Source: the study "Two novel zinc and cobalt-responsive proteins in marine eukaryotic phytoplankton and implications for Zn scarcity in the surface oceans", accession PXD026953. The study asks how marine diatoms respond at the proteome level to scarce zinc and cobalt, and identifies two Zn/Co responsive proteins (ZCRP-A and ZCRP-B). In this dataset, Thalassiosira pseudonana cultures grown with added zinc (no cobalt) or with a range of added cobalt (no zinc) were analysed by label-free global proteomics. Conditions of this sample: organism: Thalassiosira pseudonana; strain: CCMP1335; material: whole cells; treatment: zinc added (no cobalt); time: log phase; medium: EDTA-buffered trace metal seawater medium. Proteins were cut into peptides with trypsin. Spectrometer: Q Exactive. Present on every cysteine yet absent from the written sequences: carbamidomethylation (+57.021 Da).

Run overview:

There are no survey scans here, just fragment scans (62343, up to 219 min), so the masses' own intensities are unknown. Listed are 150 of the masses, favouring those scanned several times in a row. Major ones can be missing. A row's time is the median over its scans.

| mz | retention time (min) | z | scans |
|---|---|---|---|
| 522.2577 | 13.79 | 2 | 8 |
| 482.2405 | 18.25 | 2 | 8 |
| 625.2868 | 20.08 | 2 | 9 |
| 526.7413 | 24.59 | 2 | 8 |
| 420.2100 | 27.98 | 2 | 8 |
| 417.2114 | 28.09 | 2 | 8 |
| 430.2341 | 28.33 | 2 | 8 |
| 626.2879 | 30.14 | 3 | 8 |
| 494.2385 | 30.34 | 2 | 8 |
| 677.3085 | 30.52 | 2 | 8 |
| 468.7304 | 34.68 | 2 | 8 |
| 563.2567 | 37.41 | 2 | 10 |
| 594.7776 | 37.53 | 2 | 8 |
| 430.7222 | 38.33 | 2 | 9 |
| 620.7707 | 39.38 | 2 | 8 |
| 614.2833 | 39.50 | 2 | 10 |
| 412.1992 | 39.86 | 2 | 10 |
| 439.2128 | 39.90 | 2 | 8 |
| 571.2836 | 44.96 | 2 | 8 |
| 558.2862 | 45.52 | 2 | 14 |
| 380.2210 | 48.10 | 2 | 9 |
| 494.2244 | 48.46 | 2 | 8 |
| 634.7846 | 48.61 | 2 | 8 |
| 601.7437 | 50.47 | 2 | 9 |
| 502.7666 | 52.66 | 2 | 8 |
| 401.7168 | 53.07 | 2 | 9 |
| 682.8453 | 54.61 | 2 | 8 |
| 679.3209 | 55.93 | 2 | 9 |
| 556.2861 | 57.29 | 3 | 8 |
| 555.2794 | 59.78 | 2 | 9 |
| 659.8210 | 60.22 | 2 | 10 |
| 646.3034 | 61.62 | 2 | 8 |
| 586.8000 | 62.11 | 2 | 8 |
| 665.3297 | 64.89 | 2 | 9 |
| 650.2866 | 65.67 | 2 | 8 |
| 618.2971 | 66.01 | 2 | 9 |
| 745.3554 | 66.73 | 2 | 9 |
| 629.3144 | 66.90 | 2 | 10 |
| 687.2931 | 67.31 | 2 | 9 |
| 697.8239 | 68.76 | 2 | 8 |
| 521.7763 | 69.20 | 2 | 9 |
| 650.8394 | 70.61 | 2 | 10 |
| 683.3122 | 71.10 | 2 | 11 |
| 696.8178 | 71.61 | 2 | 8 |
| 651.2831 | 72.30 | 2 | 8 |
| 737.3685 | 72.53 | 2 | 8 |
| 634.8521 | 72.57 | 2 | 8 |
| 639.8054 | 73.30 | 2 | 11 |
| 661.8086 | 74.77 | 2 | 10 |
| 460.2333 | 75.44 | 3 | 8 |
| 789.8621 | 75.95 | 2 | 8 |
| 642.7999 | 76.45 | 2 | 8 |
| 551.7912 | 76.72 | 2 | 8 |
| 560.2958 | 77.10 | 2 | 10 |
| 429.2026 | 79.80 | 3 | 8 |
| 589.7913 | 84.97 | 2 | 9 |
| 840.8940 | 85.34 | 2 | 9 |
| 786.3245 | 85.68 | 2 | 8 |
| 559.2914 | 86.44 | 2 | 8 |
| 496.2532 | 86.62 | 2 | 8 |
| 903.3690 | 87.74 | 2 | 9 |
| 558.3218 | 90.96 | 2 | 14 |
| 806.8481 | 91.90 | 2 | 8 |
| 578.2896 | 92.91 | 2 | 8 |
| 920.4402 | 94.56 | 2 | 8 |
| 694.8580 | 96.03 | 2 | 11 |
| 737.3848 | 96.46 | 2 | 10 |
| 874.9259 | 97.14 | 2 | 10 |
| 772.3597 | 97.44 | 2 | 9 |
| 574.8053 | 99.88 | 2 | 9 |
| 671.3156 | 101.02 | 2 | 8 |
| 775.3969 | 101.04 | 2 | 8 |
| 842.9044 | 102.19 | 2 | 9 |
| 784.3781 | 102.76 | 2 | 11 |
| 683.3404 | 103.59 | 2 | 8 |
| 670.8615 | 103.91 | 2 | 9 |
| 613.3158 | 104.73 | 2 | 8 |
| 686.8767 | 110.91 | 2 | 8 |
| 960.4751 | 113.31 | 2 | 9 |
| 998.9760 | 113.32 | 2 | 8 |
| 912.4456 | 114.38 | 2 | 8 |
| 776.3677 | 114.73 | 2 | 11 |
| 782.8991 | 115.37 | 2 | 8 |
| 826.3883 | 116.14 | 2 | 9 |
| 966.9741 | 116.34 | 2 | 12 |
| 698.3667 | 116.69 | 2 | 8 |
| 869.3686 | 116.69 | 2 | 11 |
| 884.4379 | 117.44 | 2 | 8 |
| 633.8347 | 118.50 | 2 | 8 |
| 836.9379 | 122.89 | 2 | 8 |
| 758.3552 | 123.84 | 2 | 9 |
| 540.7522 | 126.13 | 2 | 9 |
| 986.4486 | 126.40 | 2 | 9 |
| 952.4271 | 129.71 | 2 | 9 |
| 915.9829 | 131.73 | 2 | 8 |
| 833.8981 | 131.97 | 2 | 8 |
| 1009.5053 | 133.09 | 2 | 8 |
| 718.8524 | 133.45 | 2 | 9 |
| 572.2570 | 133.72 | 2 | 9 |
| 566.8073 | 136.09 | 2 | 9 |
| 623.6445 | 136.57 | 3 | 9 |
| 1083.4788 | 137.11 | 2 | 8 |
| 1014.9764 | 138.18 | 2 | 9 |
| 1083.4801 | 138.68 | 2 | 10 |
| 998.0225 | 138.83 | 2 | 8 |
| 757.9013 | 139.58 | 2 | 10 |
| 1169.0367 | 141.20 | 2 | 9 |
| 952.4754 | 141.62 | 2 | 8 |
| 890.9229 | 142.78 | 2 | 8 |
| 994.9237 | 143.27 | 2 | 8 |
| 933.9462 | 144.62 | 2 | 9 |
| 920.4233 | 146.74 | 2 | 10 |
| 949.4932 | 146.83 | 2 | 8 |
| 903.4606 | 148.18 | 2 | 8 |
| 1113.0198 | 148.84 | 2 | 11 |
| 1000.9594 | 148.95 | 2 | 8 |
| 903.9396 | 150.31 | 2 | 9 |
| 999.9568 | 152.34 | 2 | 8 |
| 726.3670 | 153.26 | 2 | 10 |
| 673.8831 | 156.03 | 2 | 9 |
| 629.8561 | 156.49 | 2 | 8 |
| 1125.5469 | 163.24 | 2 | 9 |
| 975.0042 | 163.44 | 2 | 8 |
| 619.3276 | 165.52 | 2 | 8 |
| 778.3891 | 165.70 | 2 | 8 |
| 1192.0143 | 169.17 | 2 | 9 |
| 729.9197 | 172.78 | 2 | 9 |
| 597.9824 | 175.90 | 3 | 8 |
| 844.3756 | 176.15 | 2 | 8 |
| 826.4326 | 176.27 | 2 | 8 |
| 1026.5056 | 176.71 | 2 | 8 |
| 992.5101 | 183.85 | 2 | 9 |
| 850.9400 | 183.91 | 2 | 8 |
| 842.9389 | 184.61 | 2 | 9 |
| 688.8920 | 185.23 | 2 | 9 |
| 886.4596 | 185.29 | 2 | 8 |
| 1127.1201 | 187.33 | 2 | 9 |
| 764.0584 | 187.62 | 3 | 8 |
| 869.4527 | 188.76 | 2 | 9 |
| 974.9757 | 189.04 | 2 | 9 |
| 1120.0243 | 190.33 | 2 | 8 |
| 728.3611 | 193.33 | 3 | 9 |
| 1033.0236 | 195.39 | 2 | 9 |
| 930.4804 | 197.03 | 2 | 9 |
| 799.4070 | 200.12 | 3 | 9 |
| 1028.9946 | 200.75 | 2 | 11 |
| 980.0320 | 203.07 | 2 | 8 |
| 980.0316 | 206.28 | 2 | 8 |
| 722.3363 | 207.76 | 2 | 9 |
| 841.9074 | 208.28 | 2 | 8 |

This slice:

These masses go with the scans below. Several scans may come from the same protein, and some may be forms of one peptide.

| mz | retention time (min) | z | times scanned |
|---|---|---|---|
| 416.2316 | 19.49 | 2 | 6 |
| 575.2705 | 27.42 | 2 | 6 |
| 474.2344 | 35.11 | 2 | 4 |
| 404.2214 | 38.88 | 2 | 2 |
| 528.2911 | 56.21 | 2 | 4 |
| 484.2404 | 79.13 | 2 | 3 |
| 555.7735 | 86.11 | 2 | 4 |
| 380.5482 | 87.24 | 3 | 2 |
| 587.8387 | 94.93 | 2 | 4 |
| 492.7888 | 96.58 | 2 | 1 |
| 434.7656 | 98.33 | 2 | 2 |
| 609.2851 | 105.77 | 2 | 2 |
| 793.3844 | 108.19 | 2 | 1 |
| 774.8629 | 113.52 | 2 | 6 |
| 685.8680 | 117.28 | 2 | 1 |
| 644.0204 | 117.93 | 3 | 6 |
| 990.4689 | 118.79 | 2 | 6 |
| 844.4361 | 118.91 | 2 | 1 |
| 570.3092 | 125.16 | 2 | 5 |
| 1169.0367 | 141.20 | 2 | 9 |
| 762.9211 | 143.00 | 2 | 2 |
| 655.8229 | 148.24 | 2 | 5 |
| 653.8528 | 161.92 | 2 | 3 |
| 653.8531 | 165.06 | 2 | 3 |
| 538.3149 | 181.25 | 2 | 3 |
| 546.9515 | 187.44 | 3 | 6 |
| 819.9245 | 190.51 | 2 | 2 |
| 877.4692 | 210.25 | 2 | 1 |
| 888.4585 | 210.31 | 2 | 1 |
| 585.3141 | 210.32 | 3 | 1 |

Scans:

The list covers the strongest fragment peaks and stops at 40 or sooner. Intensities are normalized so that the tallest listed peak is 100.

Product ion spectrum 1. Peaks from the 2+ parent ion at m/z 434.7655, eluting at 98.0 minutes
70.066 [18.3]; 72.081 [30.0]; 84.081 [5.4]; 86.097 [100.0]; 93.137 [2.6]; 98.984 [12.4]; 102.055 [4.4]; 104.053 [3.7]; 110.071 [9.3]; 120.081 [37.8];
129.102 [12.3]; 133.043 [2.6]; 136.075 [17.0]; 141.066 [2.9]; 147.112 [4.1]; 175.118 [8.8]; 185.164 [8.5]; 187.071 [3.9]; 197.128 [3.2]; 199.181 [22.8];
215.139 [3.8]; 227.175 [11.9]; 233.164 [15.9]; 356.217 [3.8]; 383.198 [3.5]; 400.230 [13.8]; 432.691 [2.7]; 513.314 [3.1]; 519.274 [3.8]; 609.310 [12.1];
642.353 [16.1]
Best candidate: LLEIPGAR
P(correct): 0.70
Explained peaks:
P immonium 70.066
L/I immonium 86.097
E immonium 102.055
y1+ 175.118
a2+ 199.181
b2+ 227.175
b3+ 356.217
y4-NH3+ 383.198
y4+ 400.230
y5+ 513.314
y6+ 642.353

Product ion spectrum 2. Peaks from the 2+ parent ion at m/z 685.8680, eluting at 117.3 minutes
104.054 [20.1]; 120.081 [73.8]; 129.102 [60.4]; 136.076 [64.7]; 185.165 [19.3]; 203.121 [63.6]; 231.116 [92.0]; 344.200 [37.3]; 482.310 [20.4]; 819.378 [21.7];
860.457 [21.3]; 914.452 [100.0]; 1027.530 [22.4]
Best candidate: MVLIASNCPPLR
P(correct): 0.90
Explained peaks:
M immonium 104.054
a2+ 203.121
b2+ 231.116
b3+ 344.200
y4+ 482.310
y8+ 914.452
y9+ 1027.530

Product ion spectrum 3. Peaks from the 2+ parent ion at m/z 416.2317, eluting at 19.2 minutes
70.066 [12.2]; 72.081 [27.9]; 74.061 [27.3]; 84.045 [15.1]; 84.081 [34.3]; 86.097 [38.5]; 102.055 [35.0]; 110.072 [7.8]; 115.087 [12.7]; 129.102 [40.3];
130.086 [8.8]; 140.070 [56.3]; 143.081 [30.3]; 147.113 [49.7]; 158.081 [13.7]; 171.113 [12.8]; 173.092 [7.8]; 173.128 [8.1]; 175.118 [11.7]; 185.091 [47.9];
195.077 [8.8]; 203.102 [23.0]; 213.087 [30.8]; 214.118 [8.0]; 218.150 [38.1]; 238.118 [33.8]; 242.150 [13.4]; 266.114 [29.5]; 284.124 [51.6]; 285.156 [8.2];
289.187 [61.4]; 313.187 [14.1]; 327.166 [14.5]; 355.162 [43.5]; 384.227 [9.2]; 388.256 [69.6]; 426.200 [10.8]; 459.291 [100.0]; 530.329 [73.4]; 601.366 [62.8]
Best candidate: ETAAAVAAK
P(correct): 0.99
Explained peaks:
V immonium 72.081
T immonium 74.061
E-H2O immonium 84.045
K-NH3 immonium 84.081
a1+ 102.055
int AA-CO 115.087
y1-H2O+ 129.102
y1-NH3+ 130.086
int AA 143.081
y1+ 147.113
int AV 171.113
int TA 173.092
a2+ 203.102
b2-H2O+ 213.087
int AAA 214.118
y2+ 218.150
int AAV 242.150
b3-H2O+ 284.124
y3+ 289.187
int AAAV 313.187
b4-H2O+ 355.162
y4+ 388.256
b5-H2O+ 426.200
y5+ 459.291
y6+ 530.329
y7+ 601.366

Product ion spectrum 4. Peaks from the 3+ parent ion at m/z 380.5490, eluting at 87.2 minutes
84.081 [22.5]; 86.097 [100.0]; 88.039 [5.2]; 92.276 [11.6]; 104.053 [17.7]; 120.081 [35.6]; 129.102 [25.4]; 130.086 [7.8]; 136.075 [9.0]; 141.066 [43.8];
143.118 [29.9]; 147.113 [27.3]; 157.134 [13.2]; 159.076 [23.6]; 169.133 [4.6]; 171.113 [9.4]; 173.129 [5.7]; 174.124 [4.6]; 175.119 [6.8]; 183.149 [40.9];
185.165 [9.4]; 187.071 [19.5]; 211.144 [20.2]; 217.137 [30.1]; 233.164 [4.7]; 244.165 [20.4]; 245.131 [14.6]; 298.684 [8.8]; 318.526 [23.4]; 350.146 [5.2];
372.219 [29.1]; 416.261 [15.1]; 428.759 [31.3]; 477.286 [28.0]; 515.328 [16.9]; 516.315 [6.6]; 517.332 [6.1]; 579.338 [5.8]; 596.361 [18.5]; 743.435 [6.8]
Best candidate: ADPLFPARPR
P(correct): 0.99
Explained peaks:
L/I immonium 86.097
D immonium 88.039
F immonium 120.081
a2+ 159.076
y1+ 175.119
int PL-CO 183.149
b2+ 187.071
int PL 211.144
y5++ 298.684
y8+++ 318.526
y6++ 372.219
y7++ 428.759
y8++ 477.286
y5-NH3+ 579.338
y5+ 596.361
y6+ 743.435

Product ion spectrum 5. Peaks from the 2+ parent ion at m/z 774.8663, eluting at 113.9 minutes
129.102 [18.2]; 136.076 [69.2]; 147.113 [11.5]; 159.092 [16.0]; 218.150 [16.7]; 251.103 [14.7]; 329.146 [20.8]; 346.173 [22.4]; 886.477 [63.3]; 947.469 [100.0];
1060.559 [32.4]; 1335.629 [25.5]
Best candidate: VNDCIGEEVESVAK
P(correct): 0.90
Explained peaks:
y1-H2O+ 129.102
y1+ 147.113
y2+ 218.150
b3+ 329.146
y9+ 947.469
y10+ 1060.559

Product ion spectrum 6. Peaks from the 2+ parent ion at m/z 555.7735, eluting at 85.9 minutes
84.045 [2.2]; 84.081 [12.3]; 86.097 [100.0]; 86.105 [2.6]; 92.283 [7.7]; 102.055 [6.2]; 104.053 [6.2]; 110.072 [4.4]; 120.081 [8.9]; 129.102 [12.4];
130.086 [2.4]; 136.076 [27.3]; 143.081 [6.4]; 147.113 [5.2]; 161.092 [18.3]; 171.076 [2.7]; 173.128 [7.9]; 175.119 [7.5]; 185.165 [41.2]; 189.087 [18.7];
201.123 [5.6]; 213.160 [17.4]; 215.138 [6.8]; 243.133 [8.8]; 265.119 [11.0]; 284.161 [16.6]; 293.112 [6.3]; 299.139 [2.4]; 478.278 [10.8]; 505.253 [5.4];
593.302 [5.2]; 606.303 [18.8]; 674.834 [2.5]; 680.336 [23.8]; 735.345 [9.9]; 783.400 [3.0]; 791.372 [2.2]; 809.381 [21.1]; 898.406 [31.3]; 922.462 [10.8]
Best candidate: TSLESDGVFR
P(correct): 0.99
Explained peaks:
E-H2O immonium 84.045
L/I immonium 86.097
E immonium 102.055
F immonium 120.081
a2+ 161.092
b2-H2O+ 171.076
int SL-CO 173.128
y1+ 175.119
b2+ 189.087
int SL 201.123
int LE-CO 215.138
int LE 243.133
b3-H2O+ 284.161
y4+ 478.278
y9++ 505.253
y5+ 593.302
y6+ 680.336
y7-H2O+ 791.372
y7+ 809.381
y8+ 922.462

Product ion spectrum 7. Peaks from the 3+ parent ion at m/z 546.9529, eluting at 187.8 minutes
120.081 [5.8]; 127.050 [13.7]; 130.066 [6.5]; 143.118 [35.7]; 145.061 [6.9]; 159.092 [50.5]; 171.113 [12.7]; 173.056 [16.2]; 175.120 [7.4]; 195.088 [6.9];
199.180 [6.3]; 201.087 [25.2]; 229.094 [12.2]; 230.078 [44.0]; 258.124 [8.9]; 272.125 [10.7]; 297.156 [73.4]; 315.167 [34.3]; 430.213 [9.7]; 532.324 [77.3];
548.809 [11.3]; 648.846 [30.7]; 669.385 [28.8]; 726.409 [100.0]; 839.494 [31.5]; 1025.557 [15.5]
Best candidate: GDGIAEAWLGHPIFR
P(correct): 0.99
Explained peaks:
F immonium 120.081
int GI-CO 143.118
a2+ 145.061
W immonium 159.092
int GI 171.113
b2+ 173.056
y1+ 175.120
int GH 195.088
int AE 201.087
b3+ 230.078
int AW 258.124
int AEA 272.125
y4+ 532.324
y9++ 548.809
y11++ 648.846
y5+ 669.385
y6+ 726.409
y7+ 839.494
y8+ 1025.557

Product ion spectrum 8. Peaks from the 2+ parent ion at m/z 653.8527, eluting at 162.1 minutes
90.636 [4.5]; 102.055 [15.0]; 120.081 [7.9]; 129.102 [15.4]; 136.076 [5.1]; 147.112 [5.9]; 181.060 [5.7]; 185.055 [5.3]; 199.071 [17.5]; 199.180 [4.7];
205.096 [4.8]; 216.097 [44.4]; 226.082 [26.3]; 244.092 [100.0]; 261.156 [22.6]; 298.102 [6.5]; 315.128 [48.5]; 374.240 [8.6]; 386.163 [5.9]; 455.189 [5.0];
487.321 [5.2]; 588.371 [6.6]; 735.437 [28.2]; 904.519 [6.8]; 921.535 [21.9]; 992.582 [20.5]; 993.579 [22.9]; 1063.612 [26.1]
Best candidate: NEAASVFTLLNK
P(correct): 0.99
Explained peaks:
E immonium 102.055
F immonium 120.081
y1-H2O+ 129.102
y1+ 147.112
a2+ 216.097
b2-H2O+ 226.082
b2+ 244.092
y2+ 261.156
b3-NH3+ 298.102
b3+ 315.128
y3+ 374.240
b4+ 386.163
b5-H2O+ 455.189
y4+ 487.321
y5+ 588.371
y6+ 735.437
y8-NH3+ 904.519
y8+ 921.535
y9+ 992.582
y9+ isotope 993.579
y10+ 1063.612

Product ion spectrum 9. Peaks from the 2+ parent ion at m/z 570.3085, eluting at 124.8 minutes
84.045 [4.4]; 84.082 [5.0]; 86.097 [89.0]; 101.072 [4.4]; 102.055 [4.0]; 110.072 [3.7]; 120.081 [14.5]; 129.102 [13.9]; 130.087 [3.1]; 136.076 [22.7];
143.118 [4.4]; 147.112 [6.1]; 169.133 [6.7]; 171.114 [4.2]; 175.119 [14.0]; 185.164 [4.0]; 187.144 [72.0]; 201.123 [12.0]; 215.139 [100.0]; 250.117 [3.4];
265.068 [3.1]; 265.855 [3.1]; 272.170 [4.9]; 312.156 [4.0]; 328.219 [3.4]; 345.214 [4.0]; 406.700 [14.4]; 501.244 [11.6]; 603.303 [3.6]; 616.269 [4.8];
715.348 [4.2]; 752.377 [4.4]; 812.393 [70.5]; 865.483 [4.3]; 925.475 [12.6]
Best candidate: TLLPVDYYR
P(correct): 0.99
Explained peaks:
L/I immonium 86.097
Y immonium 136.076
y1+ 175.119
a2+ 187.144
b2+ 215.139
int PVD 312.156
b3+ 328.219
y6++ 406.700
y3+ 501.244
y4+ 616.269
y5+ 715.348
y6+ 812.393
y7+ 925.475

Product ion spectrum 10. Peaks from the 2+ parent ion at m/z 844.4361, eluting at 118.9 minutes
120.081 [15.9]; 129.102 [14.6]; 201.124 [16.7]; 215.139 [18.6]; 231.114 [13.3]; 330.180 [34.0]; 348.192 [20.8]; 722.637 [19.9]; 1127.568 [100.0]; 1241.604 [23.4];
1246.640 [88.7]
Best candidate: FTVVNPSPDVDQTLR
P(correct): 0.60
Explained peaks:
F immonium 120.081
int TV 201.124
int TL 215.139
b2-H2O+ 231.114
b3-H2O+ 330.180
b3+ 348.192
y10+ 1127.568
y11+ 1241.604

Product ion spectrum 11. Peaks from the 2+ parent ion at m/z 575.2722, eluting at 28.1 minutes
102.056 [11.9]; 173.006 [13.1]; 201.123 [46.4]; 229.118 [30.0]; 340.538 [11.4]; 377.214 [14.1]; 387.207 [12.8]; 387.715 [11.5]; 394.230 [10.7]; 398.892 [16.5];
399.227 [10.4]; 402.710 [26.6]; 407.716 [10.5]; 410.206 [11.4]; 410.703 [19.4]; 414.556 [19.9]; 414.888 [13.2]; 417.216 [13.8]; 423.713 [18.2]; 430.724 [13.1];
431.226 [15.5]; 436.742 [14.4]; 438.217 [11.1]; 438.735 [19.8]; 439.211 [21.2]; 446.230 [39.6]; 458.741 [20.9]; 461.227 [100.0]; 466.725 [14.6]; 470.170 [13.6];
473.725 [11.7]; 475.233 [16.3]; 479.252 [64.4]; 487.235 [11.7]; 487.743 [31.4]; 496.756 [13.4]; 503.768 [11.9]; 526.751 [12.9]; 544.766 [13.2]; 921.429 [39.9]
Best candidate: VEDDNTVTTR
P(correct): 0.60
Explained peaks:
E immonium 102.056
a2+ 201.123
b2+ 229.118
y3+ 377.214
y8+ 921.429

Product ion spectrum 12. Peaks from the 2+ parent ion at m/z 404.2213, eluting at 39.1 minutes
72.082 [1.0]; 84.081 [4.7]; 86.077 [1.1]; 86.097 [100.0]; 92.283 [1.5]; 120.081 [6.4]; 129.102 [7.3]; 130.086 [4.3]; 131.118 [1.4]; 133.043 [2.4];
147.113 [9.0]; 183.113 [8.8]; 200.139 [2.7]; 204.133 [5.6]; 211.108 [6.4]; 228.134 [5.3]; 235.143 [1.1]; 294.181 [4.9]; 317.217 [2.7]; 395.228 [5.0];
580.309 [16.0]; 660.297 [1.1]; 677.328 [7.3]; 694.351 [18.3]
Best candidate: LNGQTFK
P(correct): 0.85
Explained peaks:
K-NH3 immonium 84.081
L/I immonium 86.097
F immonium 120.081
y1-H2O+ 129.102
y1-NH3+ 130.086
y1+ 147.113
a2+ 200.139
b2-NH3+ 211.108
b2+ 228.134
y2+ 294.181
y3+ 395.228
y5+ 580.309
y6-NH3+ 677.328
y6+ 694.351

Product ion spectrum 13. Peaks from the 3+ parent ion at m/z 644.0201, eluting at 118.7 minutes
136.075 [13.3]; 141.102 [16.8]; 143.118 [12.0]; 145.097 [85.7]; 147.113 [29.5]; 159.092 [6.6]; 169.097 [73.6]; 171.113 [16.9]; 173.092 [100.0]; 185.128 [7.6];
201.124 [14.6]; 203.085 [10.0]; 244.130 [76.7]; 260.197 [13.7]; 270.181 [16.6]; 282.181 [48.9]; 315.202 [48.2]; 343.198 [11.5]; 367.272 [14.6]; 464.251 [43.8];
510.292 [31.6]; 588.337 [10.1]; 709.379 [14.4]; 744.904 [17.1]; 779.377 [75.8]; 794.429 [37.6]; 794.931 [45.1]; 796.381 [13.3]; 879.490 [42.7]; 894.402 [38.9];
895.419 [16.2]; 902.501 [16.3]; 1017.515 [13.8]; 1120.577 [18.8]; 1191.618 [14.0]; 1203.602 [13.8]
Best candidate: TAAVVALTSVDKADEAQLK
P(correct): 0.99
Explained peaks:
int AV-CO 143.118
a2+ 145.097
y1+ 147.113
int AV 171.113
b2+ 173.092
int AL 185.128
b3+ 244.130
y2+ 260.197
int AVV 270.181
a4+ 315.202
b4+ 343.198
y5+ 588.337
y13++ 709.379
y14++ 744.904
y15++ 794.429
y15++ isotope 794.931
y17++ 879.490
y8+ 902.501
y9+ 1017.515

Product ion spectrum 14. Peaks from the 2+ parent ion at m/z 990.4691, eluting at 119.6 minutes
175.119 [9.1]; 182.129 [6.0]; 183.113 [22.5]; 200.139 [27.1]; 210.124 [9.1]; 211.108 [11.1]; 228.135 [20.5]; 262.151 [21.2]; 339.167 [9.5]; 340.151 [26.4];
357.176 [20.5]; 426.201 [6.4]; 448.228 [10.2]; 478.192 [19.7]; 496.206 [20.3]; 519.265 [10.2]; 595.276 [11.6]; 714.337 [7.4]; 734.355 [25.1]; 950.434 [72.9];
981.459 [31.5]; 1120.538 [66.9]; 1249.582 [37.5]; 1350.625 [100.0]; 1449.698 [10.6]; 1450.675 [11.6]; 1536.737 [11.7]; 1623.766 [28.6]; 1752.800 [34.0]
Best candidate: QVESSVTEGLSESQAWSR
P(correct): 0.99
Explained peaks:
y1+ 175.119
a2+ 200.139
b2-H2O+ 210.124
b2-NH3+ 211.108
b2+ 228.135
y2+ 262.151
b3-H2O+ 339.167
b3-NH3+ 340.151
b3+ 357.176
b4-H2O+ 426.201
y3+ 448.228
y4+ 519.265
b7-NH3+ 714.337
y6+ 734.355
y8+ 950.434
precursor-H2O++ 981.459
y10+ 1120.538
y11+ 1249.582
y12+ 1350.625
y13+ 1449.698
y14+ 1536.737
y15+ 1623.766
y16+ 1752.800

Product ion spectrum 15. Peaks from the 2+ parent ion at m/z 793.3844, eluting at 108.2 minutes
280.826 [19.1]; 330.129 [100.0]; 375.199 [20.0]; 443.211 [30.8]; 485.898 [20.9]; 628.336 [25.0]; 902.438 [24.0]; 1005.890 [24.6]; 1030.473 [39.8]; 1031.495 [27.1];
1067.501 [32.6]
Best candidate: DVDLLNCQGPVAER
P(correct): 0.90
Explained peaks:
b3+ 330.129
y3+ 375.199
b4+ 443.211
y6+ 628.336
y9+ 1030.473

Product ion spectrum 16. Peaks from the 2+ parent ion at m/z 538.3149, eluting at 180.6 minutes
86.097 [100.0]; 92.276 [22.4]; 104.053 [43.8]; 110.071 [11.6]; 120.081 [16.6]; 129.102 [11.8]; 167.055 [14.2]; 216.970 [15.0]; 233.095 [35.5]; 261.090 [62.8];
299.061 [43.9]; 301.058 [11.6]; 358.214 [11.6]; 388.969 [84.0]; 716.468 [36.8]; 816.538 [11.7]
Best candidate: MEVPFLIVK
P(correct): 0.70
Explained peaks:
L/I immonium 86.097
M immonium 104.053
F immonium 120.081
y1-H2O+ 129.102
a2+ 233.095
b2+ 261.090
int PFL 358.214
y6+ 716.468

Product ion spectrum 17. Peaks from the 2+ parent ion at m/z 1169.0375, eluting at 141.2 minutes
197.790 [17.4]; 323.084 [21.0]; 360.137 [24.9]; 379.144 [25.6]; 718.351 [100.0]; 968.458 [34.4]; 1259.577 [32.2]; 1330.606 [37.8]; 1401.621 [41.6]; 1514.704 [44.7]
Best candidate: FACAQSSAIAAGYASYPMDTVR
P(correct): 0.90
Explained peaks:
b3+ 379.144
y6+ 718.351
y8+ 968.458
y11+ 1259.577
y12+ 1330.606
y13+ 1401.621
y14+ 1514.704

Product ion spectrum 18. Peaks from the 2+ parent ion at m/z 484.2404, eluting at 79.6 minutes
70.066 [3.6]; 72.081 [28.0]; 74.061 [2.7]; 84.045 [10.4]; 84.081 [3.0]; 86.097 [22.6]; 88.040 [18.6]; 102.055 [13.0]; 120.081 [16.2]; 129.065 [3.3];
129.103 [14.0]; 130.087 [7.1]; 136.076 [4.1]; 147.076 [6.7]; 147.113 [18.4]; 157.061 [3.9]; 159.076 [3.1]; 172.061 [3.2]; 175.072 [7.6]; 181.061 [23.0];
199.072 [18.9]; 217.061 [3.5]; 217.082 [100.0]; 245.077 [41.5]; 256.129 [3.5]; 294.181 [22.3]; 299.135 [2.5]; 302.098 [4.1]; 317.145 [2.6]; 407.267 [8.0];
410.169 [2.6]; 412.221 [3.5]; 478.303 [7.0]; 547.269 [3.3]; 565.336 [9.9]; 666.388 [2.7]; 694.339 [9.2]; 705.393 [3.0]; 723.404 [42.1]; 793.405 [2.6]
Best candidate: DEGTSALFK
P(correct): 0.99
Explained peaks:
T immonium 74.061
E-H2O immonium 84.045
K-NH3 immonium 84.081
L/I immonium 86.097
a1+ 88.040
E immonium 102.055
F immonium 120.081
y1-H2O+ 129.103
y1-NH3+ 130.087
y1+ 147.113
int GT 159.076
a2+ 217.082
b2+ 245.077
y2+ 294.181
b3+ 302.098
int GTSA 317.145
y3+ 407.267
y4+ 478.303
y5+ 565.336
y6+ 666.388
y7-H2O+ 705.393
y7+ 723.404

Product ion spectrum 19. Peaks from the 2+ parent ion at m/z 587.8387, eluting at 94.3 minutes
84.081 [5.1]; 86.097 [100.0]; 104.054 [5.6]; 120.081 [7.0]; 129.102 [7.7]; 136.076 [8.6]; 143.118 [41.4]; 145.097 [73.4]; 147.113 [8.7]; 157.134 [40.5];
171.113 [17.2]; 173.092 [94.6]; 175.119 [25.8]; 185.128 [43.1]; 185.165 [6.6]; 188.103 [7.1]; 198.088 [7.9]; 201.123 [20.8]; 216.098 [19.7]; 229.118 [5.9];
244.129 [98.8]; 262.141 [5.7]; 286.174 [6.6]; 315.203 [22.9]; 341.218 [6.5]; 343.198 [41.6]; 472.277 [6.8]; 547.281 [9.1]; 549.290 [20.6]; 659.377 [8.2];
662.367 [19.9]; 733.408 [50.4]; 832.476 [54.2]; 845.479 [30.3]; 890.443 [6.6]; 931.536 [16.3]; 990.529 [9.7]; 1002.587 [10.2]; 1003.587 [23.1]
Relative to scan 13, the neutral mass is about 755.38 Da lighter. Shared peaks include that scan's b2+, b3+, b4+ and y1+. Shifted by that mass: scan 13's y9+ to 262.141 (y2+ here).
Best candidate: TAAVVALTSVDK
P(correct): 0.99
Explained peaks:
K-NH3 immonium 84.081
L/I immonium 86.097
y1-H2O+ 129.102
int AV-CO 143.118
a2+ 145.097
y1+ 147.113
int AL-CO 157.134
int AV 171.113
b2+ 173.092
int AL 185.128
b3+ 244.129
y2+ 262.141
int ALT 286.174
a4+ 315.203
int AAVV 341.218
b4+ 343.198
y5+ 549.290
y6+ 662.367
y7+ 733.408
y8+ 832.476
y9+ 931.536
y10+ 1002.587

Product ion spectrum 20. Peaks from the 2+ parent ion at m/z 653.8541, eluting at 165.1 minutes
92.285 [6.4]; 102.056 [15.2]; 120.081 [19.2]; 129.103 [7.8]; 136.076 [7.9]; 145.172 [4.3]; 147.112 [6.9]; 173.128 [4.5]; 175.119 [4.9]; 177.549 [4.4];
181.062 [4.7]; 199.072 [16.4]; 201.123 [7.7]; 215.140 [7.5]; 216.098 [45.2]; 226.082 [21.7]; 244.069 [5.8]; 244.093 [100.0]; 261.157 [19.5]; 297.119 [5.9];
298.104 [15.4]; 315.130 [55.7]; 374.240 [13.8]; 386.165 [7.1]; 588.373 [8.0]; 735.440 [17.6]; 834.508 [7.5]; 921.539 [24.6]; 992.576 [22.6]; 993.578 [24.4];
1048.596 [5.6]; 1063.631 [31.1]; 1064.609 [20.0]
Same precursor as scan 8, but 3 min later. The peaks in common include that scan's b4+, y1+, y2+, y3+, y5+, y6+, y8+ and y9+.
Best candidate: NEAASVFTLLNK
P(correct): 0.99
Explained peaks:
E immonium 102.056
F immonium 120.081
y1-H2O+ 129.103
y1+ 147.112
int TL 215.140
a2+ 216.098
b2-H2O+ 226.082
b2+ 244.093
y2+ 261.157
b3-H2O+ 297.119
b3-NH3+ 298.104
b3+ 315.130
y3+ 374.240
b4+ 386.165
y5+ 588.373
y6+ 735.440
y7+ 834.508
y8+ 921.539
y9+ 992.576
y9+ isotope 993.578

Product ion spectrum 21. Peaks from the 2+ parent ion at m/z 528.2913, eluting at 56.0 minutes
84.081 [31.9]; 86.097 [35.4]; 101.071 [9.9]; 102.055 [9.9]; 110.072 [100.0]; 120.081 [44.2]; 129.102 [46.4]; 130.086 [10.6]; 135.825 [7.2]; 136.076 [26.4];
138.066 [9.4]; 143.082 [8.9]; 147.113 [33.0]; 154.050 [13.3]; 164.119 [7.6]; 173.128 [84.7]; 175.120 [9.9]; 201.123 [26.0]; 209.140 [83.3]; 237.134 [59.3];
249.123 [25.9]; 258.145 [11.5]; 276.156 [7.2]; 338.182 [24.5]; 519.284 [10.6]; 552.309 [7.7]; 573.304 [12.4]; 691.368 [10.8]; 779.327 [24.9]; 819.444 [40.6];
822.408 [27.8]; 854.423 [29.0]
Best candidate: HVTTLVEEK
P(correct): 0.99
Explained peaks:
K-NH3 immonium 84.081
L/I immonium 86.097
E immonium 102.055
H immonium 110.072
y1-H2O+ 129.102
y1-NH3+ 130.086
y1+ 147.113
int VT-CO 173.128
int VT 201.123
a2+ 209.140
b2+ 237.134
y2-H2O+ 258.145
y2+ 276.156
b3+ 338.182
precursor-H2O++ 519.284
b5+ 552.309
y7+ 819.444

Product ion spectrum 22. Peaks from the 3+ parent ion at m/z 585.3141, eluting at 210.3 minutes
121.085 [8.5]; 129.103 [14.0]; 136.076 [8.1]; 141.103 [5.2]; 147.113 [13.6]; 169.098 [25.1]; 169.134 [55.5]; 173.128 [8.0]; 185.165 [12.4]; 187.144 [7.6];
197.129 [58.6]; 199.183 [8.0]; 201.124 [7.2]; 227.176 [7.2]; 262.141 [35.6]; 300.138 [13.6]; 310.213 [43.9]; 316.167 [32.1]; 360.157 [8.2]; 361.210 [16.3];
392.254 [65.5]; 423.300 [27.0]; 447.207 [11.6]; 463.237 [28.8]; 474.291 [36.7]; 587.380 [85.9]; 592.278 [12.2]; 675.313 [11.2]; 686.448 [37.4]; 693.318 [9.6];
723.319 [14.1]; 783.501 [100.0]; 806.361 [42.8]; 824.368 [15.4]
Best candidate: MPAFFETFPVILVDK
P(correct): 0.99
Explained peaks:
y1-H2O+ 129.103
int PA-CO 141.103
y1+ 147.113
int PA 169.098
int PV-CO 169.134
int PV 197.129
int IL-CO 199.183
int IL 227.176
y2+ 262.141
b3+ 300.138
int PVI 310.213
int PAF 316.167
y3+ 361.210
y7++ 392.254
int PVIL 423.300
b4+ 447.207
int PAFF 463.237
y4+ 474.291
y5+ 587.380
int PAFFE 592.278
y6+ 686.448
b6+ 723.319
y7+ 783.501
b7-H2O+ 806.361
b7+ 824.368

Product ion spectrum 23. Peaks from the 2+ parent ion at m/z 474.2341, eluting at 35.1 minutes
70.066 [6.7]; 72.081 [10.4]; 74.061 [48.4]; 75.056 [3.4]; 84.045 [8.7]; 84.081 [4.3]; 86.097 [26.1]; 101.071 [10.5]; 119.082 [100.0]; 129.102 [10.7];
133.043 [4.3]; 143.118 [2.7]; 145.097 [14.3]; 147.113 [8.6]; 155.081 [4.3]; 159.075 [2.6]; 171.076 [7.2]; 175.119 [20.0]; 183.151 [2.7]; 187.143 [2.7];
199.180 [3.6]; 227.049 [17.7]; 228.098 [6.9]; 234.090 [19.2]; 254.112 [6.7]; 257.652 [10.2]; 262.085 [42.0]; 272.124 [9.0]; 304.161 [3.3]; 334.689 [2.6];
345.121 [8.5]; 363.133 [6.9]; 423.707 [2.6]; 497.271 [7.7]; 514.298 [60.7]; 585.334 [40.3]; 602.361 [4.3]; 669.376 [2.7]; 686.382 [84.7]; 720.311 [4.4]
Best candidate: TCTAPIER
P(correct): 0.99
Explained peaks:
P immonium 70.066
a1+ 74.061
E-H2O immonium 84.045
L/I immonium 86.097
C(cam) immonium 133.043
y1+ 175.119
a2+ 234.090
y4++ 257.652
b2+ 262.085
y2+ 304.161
y6-H2O++ 334.689
b3-H2O+ 345.121
b3+ 363.133
y7++ 423.707
y4-NH3+ 497.271
y4+ 514.298
y5+ 585.334
y6+ 686.382

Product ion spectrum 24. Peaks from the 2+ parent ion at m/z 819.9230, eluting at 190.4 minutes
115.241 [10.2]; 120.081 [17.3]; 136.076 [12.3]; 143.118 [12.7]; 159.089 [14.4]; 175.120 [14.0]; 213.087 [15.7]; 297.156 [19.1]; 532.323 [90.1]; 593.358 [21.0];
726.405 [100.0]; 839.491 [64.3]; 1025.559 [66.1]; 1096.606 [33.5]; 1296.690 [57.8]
Same neutral mass as scan 7, at another charge, but 3 min later. The peaks in common include scan 7's y1+, y4+, y6+, y7+ and y8+.
Best candidate: GDGIAEAWLGHPIFR
P(correct): 0.99
Explained peaks:
F immonium 120.081
W immonium 159.089
y1+ 175.120
y4+ 532.323
y6+ 726.405
y7+ 839.491
y8+ 1025.559
y9+ 1096.606
y11+ 1296.690

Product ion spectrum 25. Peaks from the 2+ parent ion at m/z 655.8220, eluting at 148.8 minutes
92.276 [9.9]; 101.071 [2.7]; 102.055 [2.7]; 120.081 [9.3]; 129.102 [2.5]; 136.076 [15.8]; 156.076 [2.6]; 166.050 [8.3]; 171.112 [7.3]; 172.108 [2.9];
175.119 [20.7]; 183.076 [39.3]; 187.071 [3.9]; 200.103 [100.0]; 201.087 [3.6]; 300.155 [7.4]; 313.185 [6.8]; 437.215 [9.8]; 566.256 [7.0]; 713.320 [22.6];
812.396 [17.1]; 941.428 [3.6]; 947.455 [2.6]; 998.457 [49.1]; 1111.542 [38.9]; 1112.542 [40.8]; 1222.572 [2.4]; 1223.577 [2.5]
Best candidate: AQLGEVFEFDR
P(correct): 0.99
Explained peaks:
Q immonium 101.071
E immonium 102.055
F immonium 120.081
int LG 171.112
a2+ 172.108
y1+ 175.119
b2-NH3+ 183.076
int GE 187.071
b2+ 200.103
int LGE 300.155
b3+ 313.185
y3+ 437.215
y4+ 566.256
y5+ 713.320
y6+ 812.396
y7+ 941.428
y8+ 998.457
y9+ 1111.542
y9+ isotope 1112.542
y10-NH3+ 1222.572
y10-NH3+ isotope 1223.577

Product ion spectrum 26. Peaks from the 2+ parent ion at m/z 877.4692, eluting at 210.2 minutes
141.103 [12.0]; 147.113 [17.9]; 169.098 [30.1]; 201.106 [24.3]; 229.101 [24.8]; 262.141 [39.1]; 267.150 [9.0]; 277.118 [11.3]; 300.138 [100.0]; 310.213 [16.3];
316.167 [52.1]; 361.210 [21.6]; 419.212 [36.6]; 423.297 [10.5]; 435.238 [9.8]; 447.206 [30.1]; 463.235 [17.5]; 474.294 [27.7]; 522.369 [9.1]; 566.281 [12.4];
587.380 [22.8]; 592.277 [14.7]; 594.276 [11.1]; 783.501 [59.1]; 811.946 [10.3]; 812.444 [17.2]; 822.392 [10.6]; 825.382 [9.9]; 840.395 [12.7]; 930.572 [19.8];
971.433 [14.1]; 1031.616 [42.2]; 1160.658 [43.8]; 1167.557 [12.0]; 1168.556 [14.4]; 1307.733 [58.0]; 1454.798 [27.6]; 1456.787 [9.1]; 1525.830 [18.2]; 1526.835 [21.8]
Same neutral mass as scan 22, at another charge and at about the same time. The peaks in common include scan 22's b3+, b4+, y1+, y2+, y3+, y4+, y5+ and y7+.
Best candidate: MPAFFETFPVILVDK
P(correct): 0.99
Explained peaks:
int PA-CO 141.103
y1+ 147.113
int PA 169.098
a2+ 201.106
b2+ 229.101
y2+ 262.141
int FE 277.118
b3+ 300.138
int PVI 310.213
int PAF 316.167
y3+ 361.210
a4+ 419.212
int PVIL 423.297
b4+ 447.206
int PAFF 463.235
y4+ 474.294
int PVILV 522.369
a5+ 566.281
y5+ 587.380
int PAFFE 592.277
b5+ 594.276
y7+ 783.501
y14++ 811.946
y14++ isotope 812.444
y8+ 930.572
b8+ 971.433
y9+ 1031.616
y10+ 1160.658
b10+ 1167.557
b10+ isotope 1168.556
y11+ 1307.733
y12+ 1454.798
y13+ 1525.830
y13+ isotope 1526.835

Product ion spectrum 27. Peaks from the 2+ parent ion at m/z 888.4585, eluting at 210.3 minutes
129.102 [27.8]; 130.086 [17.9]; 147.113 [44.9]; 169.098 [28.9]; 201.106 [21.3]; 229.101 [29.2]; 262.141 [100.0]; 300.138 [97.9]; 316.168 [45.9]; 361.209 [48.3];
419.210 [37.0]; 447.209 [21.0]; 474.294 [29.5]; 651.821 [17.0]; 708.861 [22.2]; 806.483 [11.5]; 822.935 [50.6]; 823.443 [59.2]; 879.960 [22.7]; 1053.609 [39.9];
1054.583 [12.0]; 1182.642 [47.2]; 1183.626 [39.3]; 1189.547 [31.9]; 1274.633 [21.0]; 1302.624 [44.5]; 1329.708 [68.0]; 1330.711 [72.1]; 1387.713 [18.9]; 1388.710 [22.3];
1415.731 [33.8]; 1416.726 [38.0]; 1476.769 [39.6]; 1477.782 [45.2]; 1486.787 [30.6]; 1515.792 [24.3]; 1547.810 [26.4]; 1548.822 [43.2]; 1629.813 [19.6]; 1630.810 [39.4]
Against scan 26, the neutral mass is about 21.98 Da heavier. Recurring here: that scan's b2+, b3+, b4+, y1+, y2+, y3+ and y4+. Moved by the same mass: that scan's b10+ to 1189.547, y10+ to 1182.642, y11+ to 1329.708, y12+ to 1476.769, y13+ to 1547.810.
Best candidate: MPAFFETFPVILVDK, carrying a sodium ion in place of a proton (+21.982 Da) at an undetermined site
P(correct): 0.90
Explained peaks:
y1-H2O+ 129.102
y1-NH3+ 130.086
y1+ 147.113
int PA 169.098
a2+ 201.106
b2+ 229.101
y2+ 262.141
b3+ 300.138
int PAF 316.168
y3+ 361.209
a4+ 419.210
b4+ 447.209
y4+ 474.294
y14++ 822.935
y14++ isotope 823.443
y10+ 1182.642
b10+ 1189.547
a11+ 1274.633
b11+ 1302.624
y11+ 1329.708
y11+ isotope 1330.711
y12+ 1476.769
y12+ isotope 1477.782
y13+ 1547.810
y13+ isotope 1548.822
b14+ 1629.813

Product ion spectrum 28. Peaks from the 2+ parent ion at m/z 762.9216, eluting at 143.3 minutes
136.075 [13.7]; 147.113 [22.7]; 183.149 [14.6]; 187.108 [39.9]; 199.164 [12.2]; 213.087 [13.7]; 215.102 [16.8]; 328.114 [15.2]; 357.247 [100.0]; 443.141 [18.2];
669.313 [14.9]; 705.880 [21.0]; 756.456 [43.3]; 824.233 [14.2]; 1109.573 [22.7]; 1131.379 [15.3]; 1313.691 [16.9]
Best candidate: not identified

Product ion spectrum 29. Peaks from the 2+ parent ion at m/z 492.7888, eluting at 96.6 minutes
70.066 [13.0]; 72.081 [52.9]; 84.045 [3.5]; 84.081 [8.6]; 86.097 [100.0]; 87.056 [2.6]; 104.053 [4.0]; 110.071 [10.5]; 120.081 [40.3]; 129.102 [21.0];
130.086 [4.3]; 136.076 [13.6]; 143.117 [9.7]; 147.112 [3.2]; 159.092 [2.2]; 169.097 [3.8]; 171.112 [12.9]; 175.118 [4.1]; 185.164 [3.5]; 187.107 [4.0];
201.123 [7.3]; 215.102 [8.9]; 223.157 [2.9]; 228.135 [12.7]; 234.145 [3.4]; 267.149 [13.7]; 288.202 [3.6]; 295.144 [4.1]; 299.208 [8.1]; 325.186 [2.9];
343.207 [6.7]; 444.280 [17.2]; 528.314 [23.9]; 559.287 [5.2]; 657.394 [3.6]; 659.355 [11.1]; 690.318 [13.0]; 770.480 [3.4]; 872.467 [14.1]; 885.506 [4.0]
Best candidate: VDLNVPLSK
P(correct): 0.99
Explained peaks:
P immonium 70.066
V immonium 72.081
K-NH3 immonium 84.081
L/I immonium 86.097
N immonium 87.056
y1-H2O+ 129.102
y1-NH3+ 130.086
y1+ 147.112
a2+ 187.107
int LS 201.123
b2+ 215.102
y2+ 234.145
y4+ 444.280
y6+ 657.394
y7+ 770.480
y8+ 885.506
Probably mixed in: LGGVMPNLGK, charge 2, m/z 493.28; its peaks: b2+ 171.112, b3+ 228.135, y5+ 528.314, y6+ 659.355, y9+ 872.467

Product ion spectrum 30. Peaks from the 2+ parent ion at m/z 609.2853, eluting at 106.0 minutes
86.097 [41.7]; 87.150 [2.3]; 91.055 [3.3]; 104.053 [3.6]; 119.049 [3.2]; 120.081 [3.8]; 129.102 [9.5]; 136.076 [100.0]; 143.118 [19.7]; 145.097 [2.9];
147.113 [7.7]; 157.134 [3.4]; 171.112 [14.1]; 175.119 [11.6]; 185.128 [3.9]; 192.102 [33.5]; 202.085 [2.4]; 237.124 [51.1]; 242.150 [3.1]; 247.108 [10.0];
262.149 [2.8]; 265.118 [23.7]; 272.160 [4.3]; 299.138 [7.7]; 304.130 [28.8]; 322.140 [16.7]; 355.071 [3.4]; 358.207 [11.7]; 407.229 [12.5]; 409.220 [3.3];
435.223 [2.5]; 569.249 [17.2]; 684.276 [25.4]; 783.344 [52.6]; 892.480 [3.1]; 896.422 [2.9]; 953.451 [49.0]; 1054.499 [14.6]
Best candidate: YTGIVDCFSR
P(correct): 0.99
Explained peaks:
L/I immonium 86.097
F immonium 120.081
Y immonium 136.076
int GI-CO 143.118
int GI 171.112
y1+ 175.119
a2+ 237.124
b2-H2O+ 247.108
y2+ 262.149
b2+ 265.118
int TGI 272.160
b3-H2O+ 304.130
b3+ 322.140
a4+ 407.229
y3+ 409.220
b4+ 435.223
y4+ 569.249
y5+ 684.276
y6+ 783.344
y7+ 896.422
y8+ 953.451
y9+ 1054.499

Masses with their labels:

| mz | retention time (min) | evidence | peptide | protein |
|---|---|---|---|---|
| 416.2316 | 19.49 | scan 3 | ETAAAVAAK | 60S ribosomal protein L7a (B5YM44) |
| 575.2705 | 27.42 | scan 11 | VEDDNTVTTR (uncertain) | Transmembrane 9 superfamily member (B8CBW0), if the peptide is right |
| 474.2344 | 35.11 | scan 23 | TCTAPIER | ANT1 |
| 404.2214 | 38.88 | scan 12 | LNGQTFK | psbB |
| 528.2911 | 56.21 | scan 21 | HVTTLVEEK | 60S ribosomal protein L7a (B5YM44) |
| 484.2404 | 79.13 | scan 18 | DEGTSALFK | ANT1 |
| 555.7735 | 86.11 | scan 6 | TSLESDGVFR | psbB |
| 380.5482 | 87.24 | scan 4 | ADPLFPARPR | 60S ribosomal protein L7a (B5YM44) |
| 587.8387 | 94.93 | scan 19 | TAAVVALTSVDK | 60S ribosomal protein L7a (B5YM44) |
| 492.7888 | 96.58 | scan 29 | VDLNVPLSK | PGK1 |
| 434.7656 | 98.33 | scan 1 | LLEIPGAR (uncertain) | ALD2, if the peptide is right |
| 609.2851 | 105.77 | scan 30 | YTGIVDCFSR | ANT1 |
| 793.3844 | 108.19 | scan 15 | DVDLLNCQGPVAER | ALD2 |
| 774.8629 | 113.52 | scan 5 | VNDCIGEEVESVAK | PGK1 |
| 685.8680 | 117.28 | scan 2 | MVLIASNCPPLR | Ribosomal protein eL8/eL30/eS12/Gadd45 domain-containing protein (B8C7B0) |
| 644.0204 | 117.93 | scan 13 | TAAVVALTSVDKADEAQLK | 60S ribosomal protein L7a (B5YM44) |
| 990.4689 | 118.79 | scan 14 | QVESSVTEGLSESQAWSR | psbB |
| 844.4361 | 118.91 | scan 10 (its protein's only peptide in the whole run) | FTVVNPSPDVDQTLR (uncertain) | NADH-ubiquinone oxidoreductase 21kDa subunit N-terminal domain-containing protein (B8BVH7), if the peptide is right (rests on one peptide) |
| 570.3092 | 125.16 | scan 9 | TLLPVDYYR | Transmembrane 9 superfamily member (B8CBW0) |
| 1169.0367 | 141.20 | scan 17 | FACAQSSAIAAGYASYPMDTVR | ANT1 |
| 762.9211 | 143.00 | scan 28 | not assigned | - |
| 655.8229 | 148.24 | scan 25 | AQLGEVFEFDR | psbB |
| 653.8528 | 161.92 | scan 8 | NEAASVFTLLNK | 60S ribosomal protein L7a (B5YM44) |
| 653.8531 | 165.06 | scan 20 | NEAASVFTLLNK | 60S ribosomal protein L7a (B5YM44) |
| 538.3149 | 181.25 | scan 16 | MEVPFLIVK (uncertain) | 60S ribosomal protein L7a (B5YM44), if the peptide is right |
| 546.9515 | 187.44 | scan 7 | GDGIAEAWLGHPIFR | psbB |
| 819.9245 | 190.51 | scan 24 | GDGIAEAWLGHPIFR | psbB |
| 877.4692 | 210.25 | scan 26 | MPAFFETFPVILVDK | psbB |
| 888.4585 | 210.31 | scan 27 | MPAFFETFPVILVDK with a sodium ion in place of a proton (+21.982 Da) (unlocalised) | psbB |
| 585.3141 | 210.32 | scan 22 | MPAFFETFPVILVDK | psbB |

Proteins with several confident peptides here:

- Scans 3, 4, 8, 13, 19, 20 and 21: 6 peptides of 60S ribosomal protein L7a (THAPS_269961, B5YM44, Thalassiosira pseudonana). These scans cover residues 22-31, 85-96, 111-119, 136-144 and 192-210 of its 263 residues. Scan 16 may belong here too.
- Scans 5 and 29: 2 peptides of Phosphoglycerate kinase (PGK1, B8BXW2, Thalassiosira pseudonana). These scans cover residues 3-11 and 80-93 of its 386 residues.
- Scans 6, 7, 12, 14, 22, 24, 25, 26 and 27: 6 peptides of Photosystem II CP47 reaction center protein (psbB, A0T0P5, Thalassiosira pseudonana). These scans cover residues 287-304, 333-347, 359-373, 406-412 and 424-444 of its 509 residues.
- Scans 17, 18, 23 and 30: 4 peptides of ADP/ATP translocase (ANT1, B8BR30, Thalassiosira pseudonana). These scans cover residues 20-27, 49-58, 213-234 and 263-271 of its 302 residues.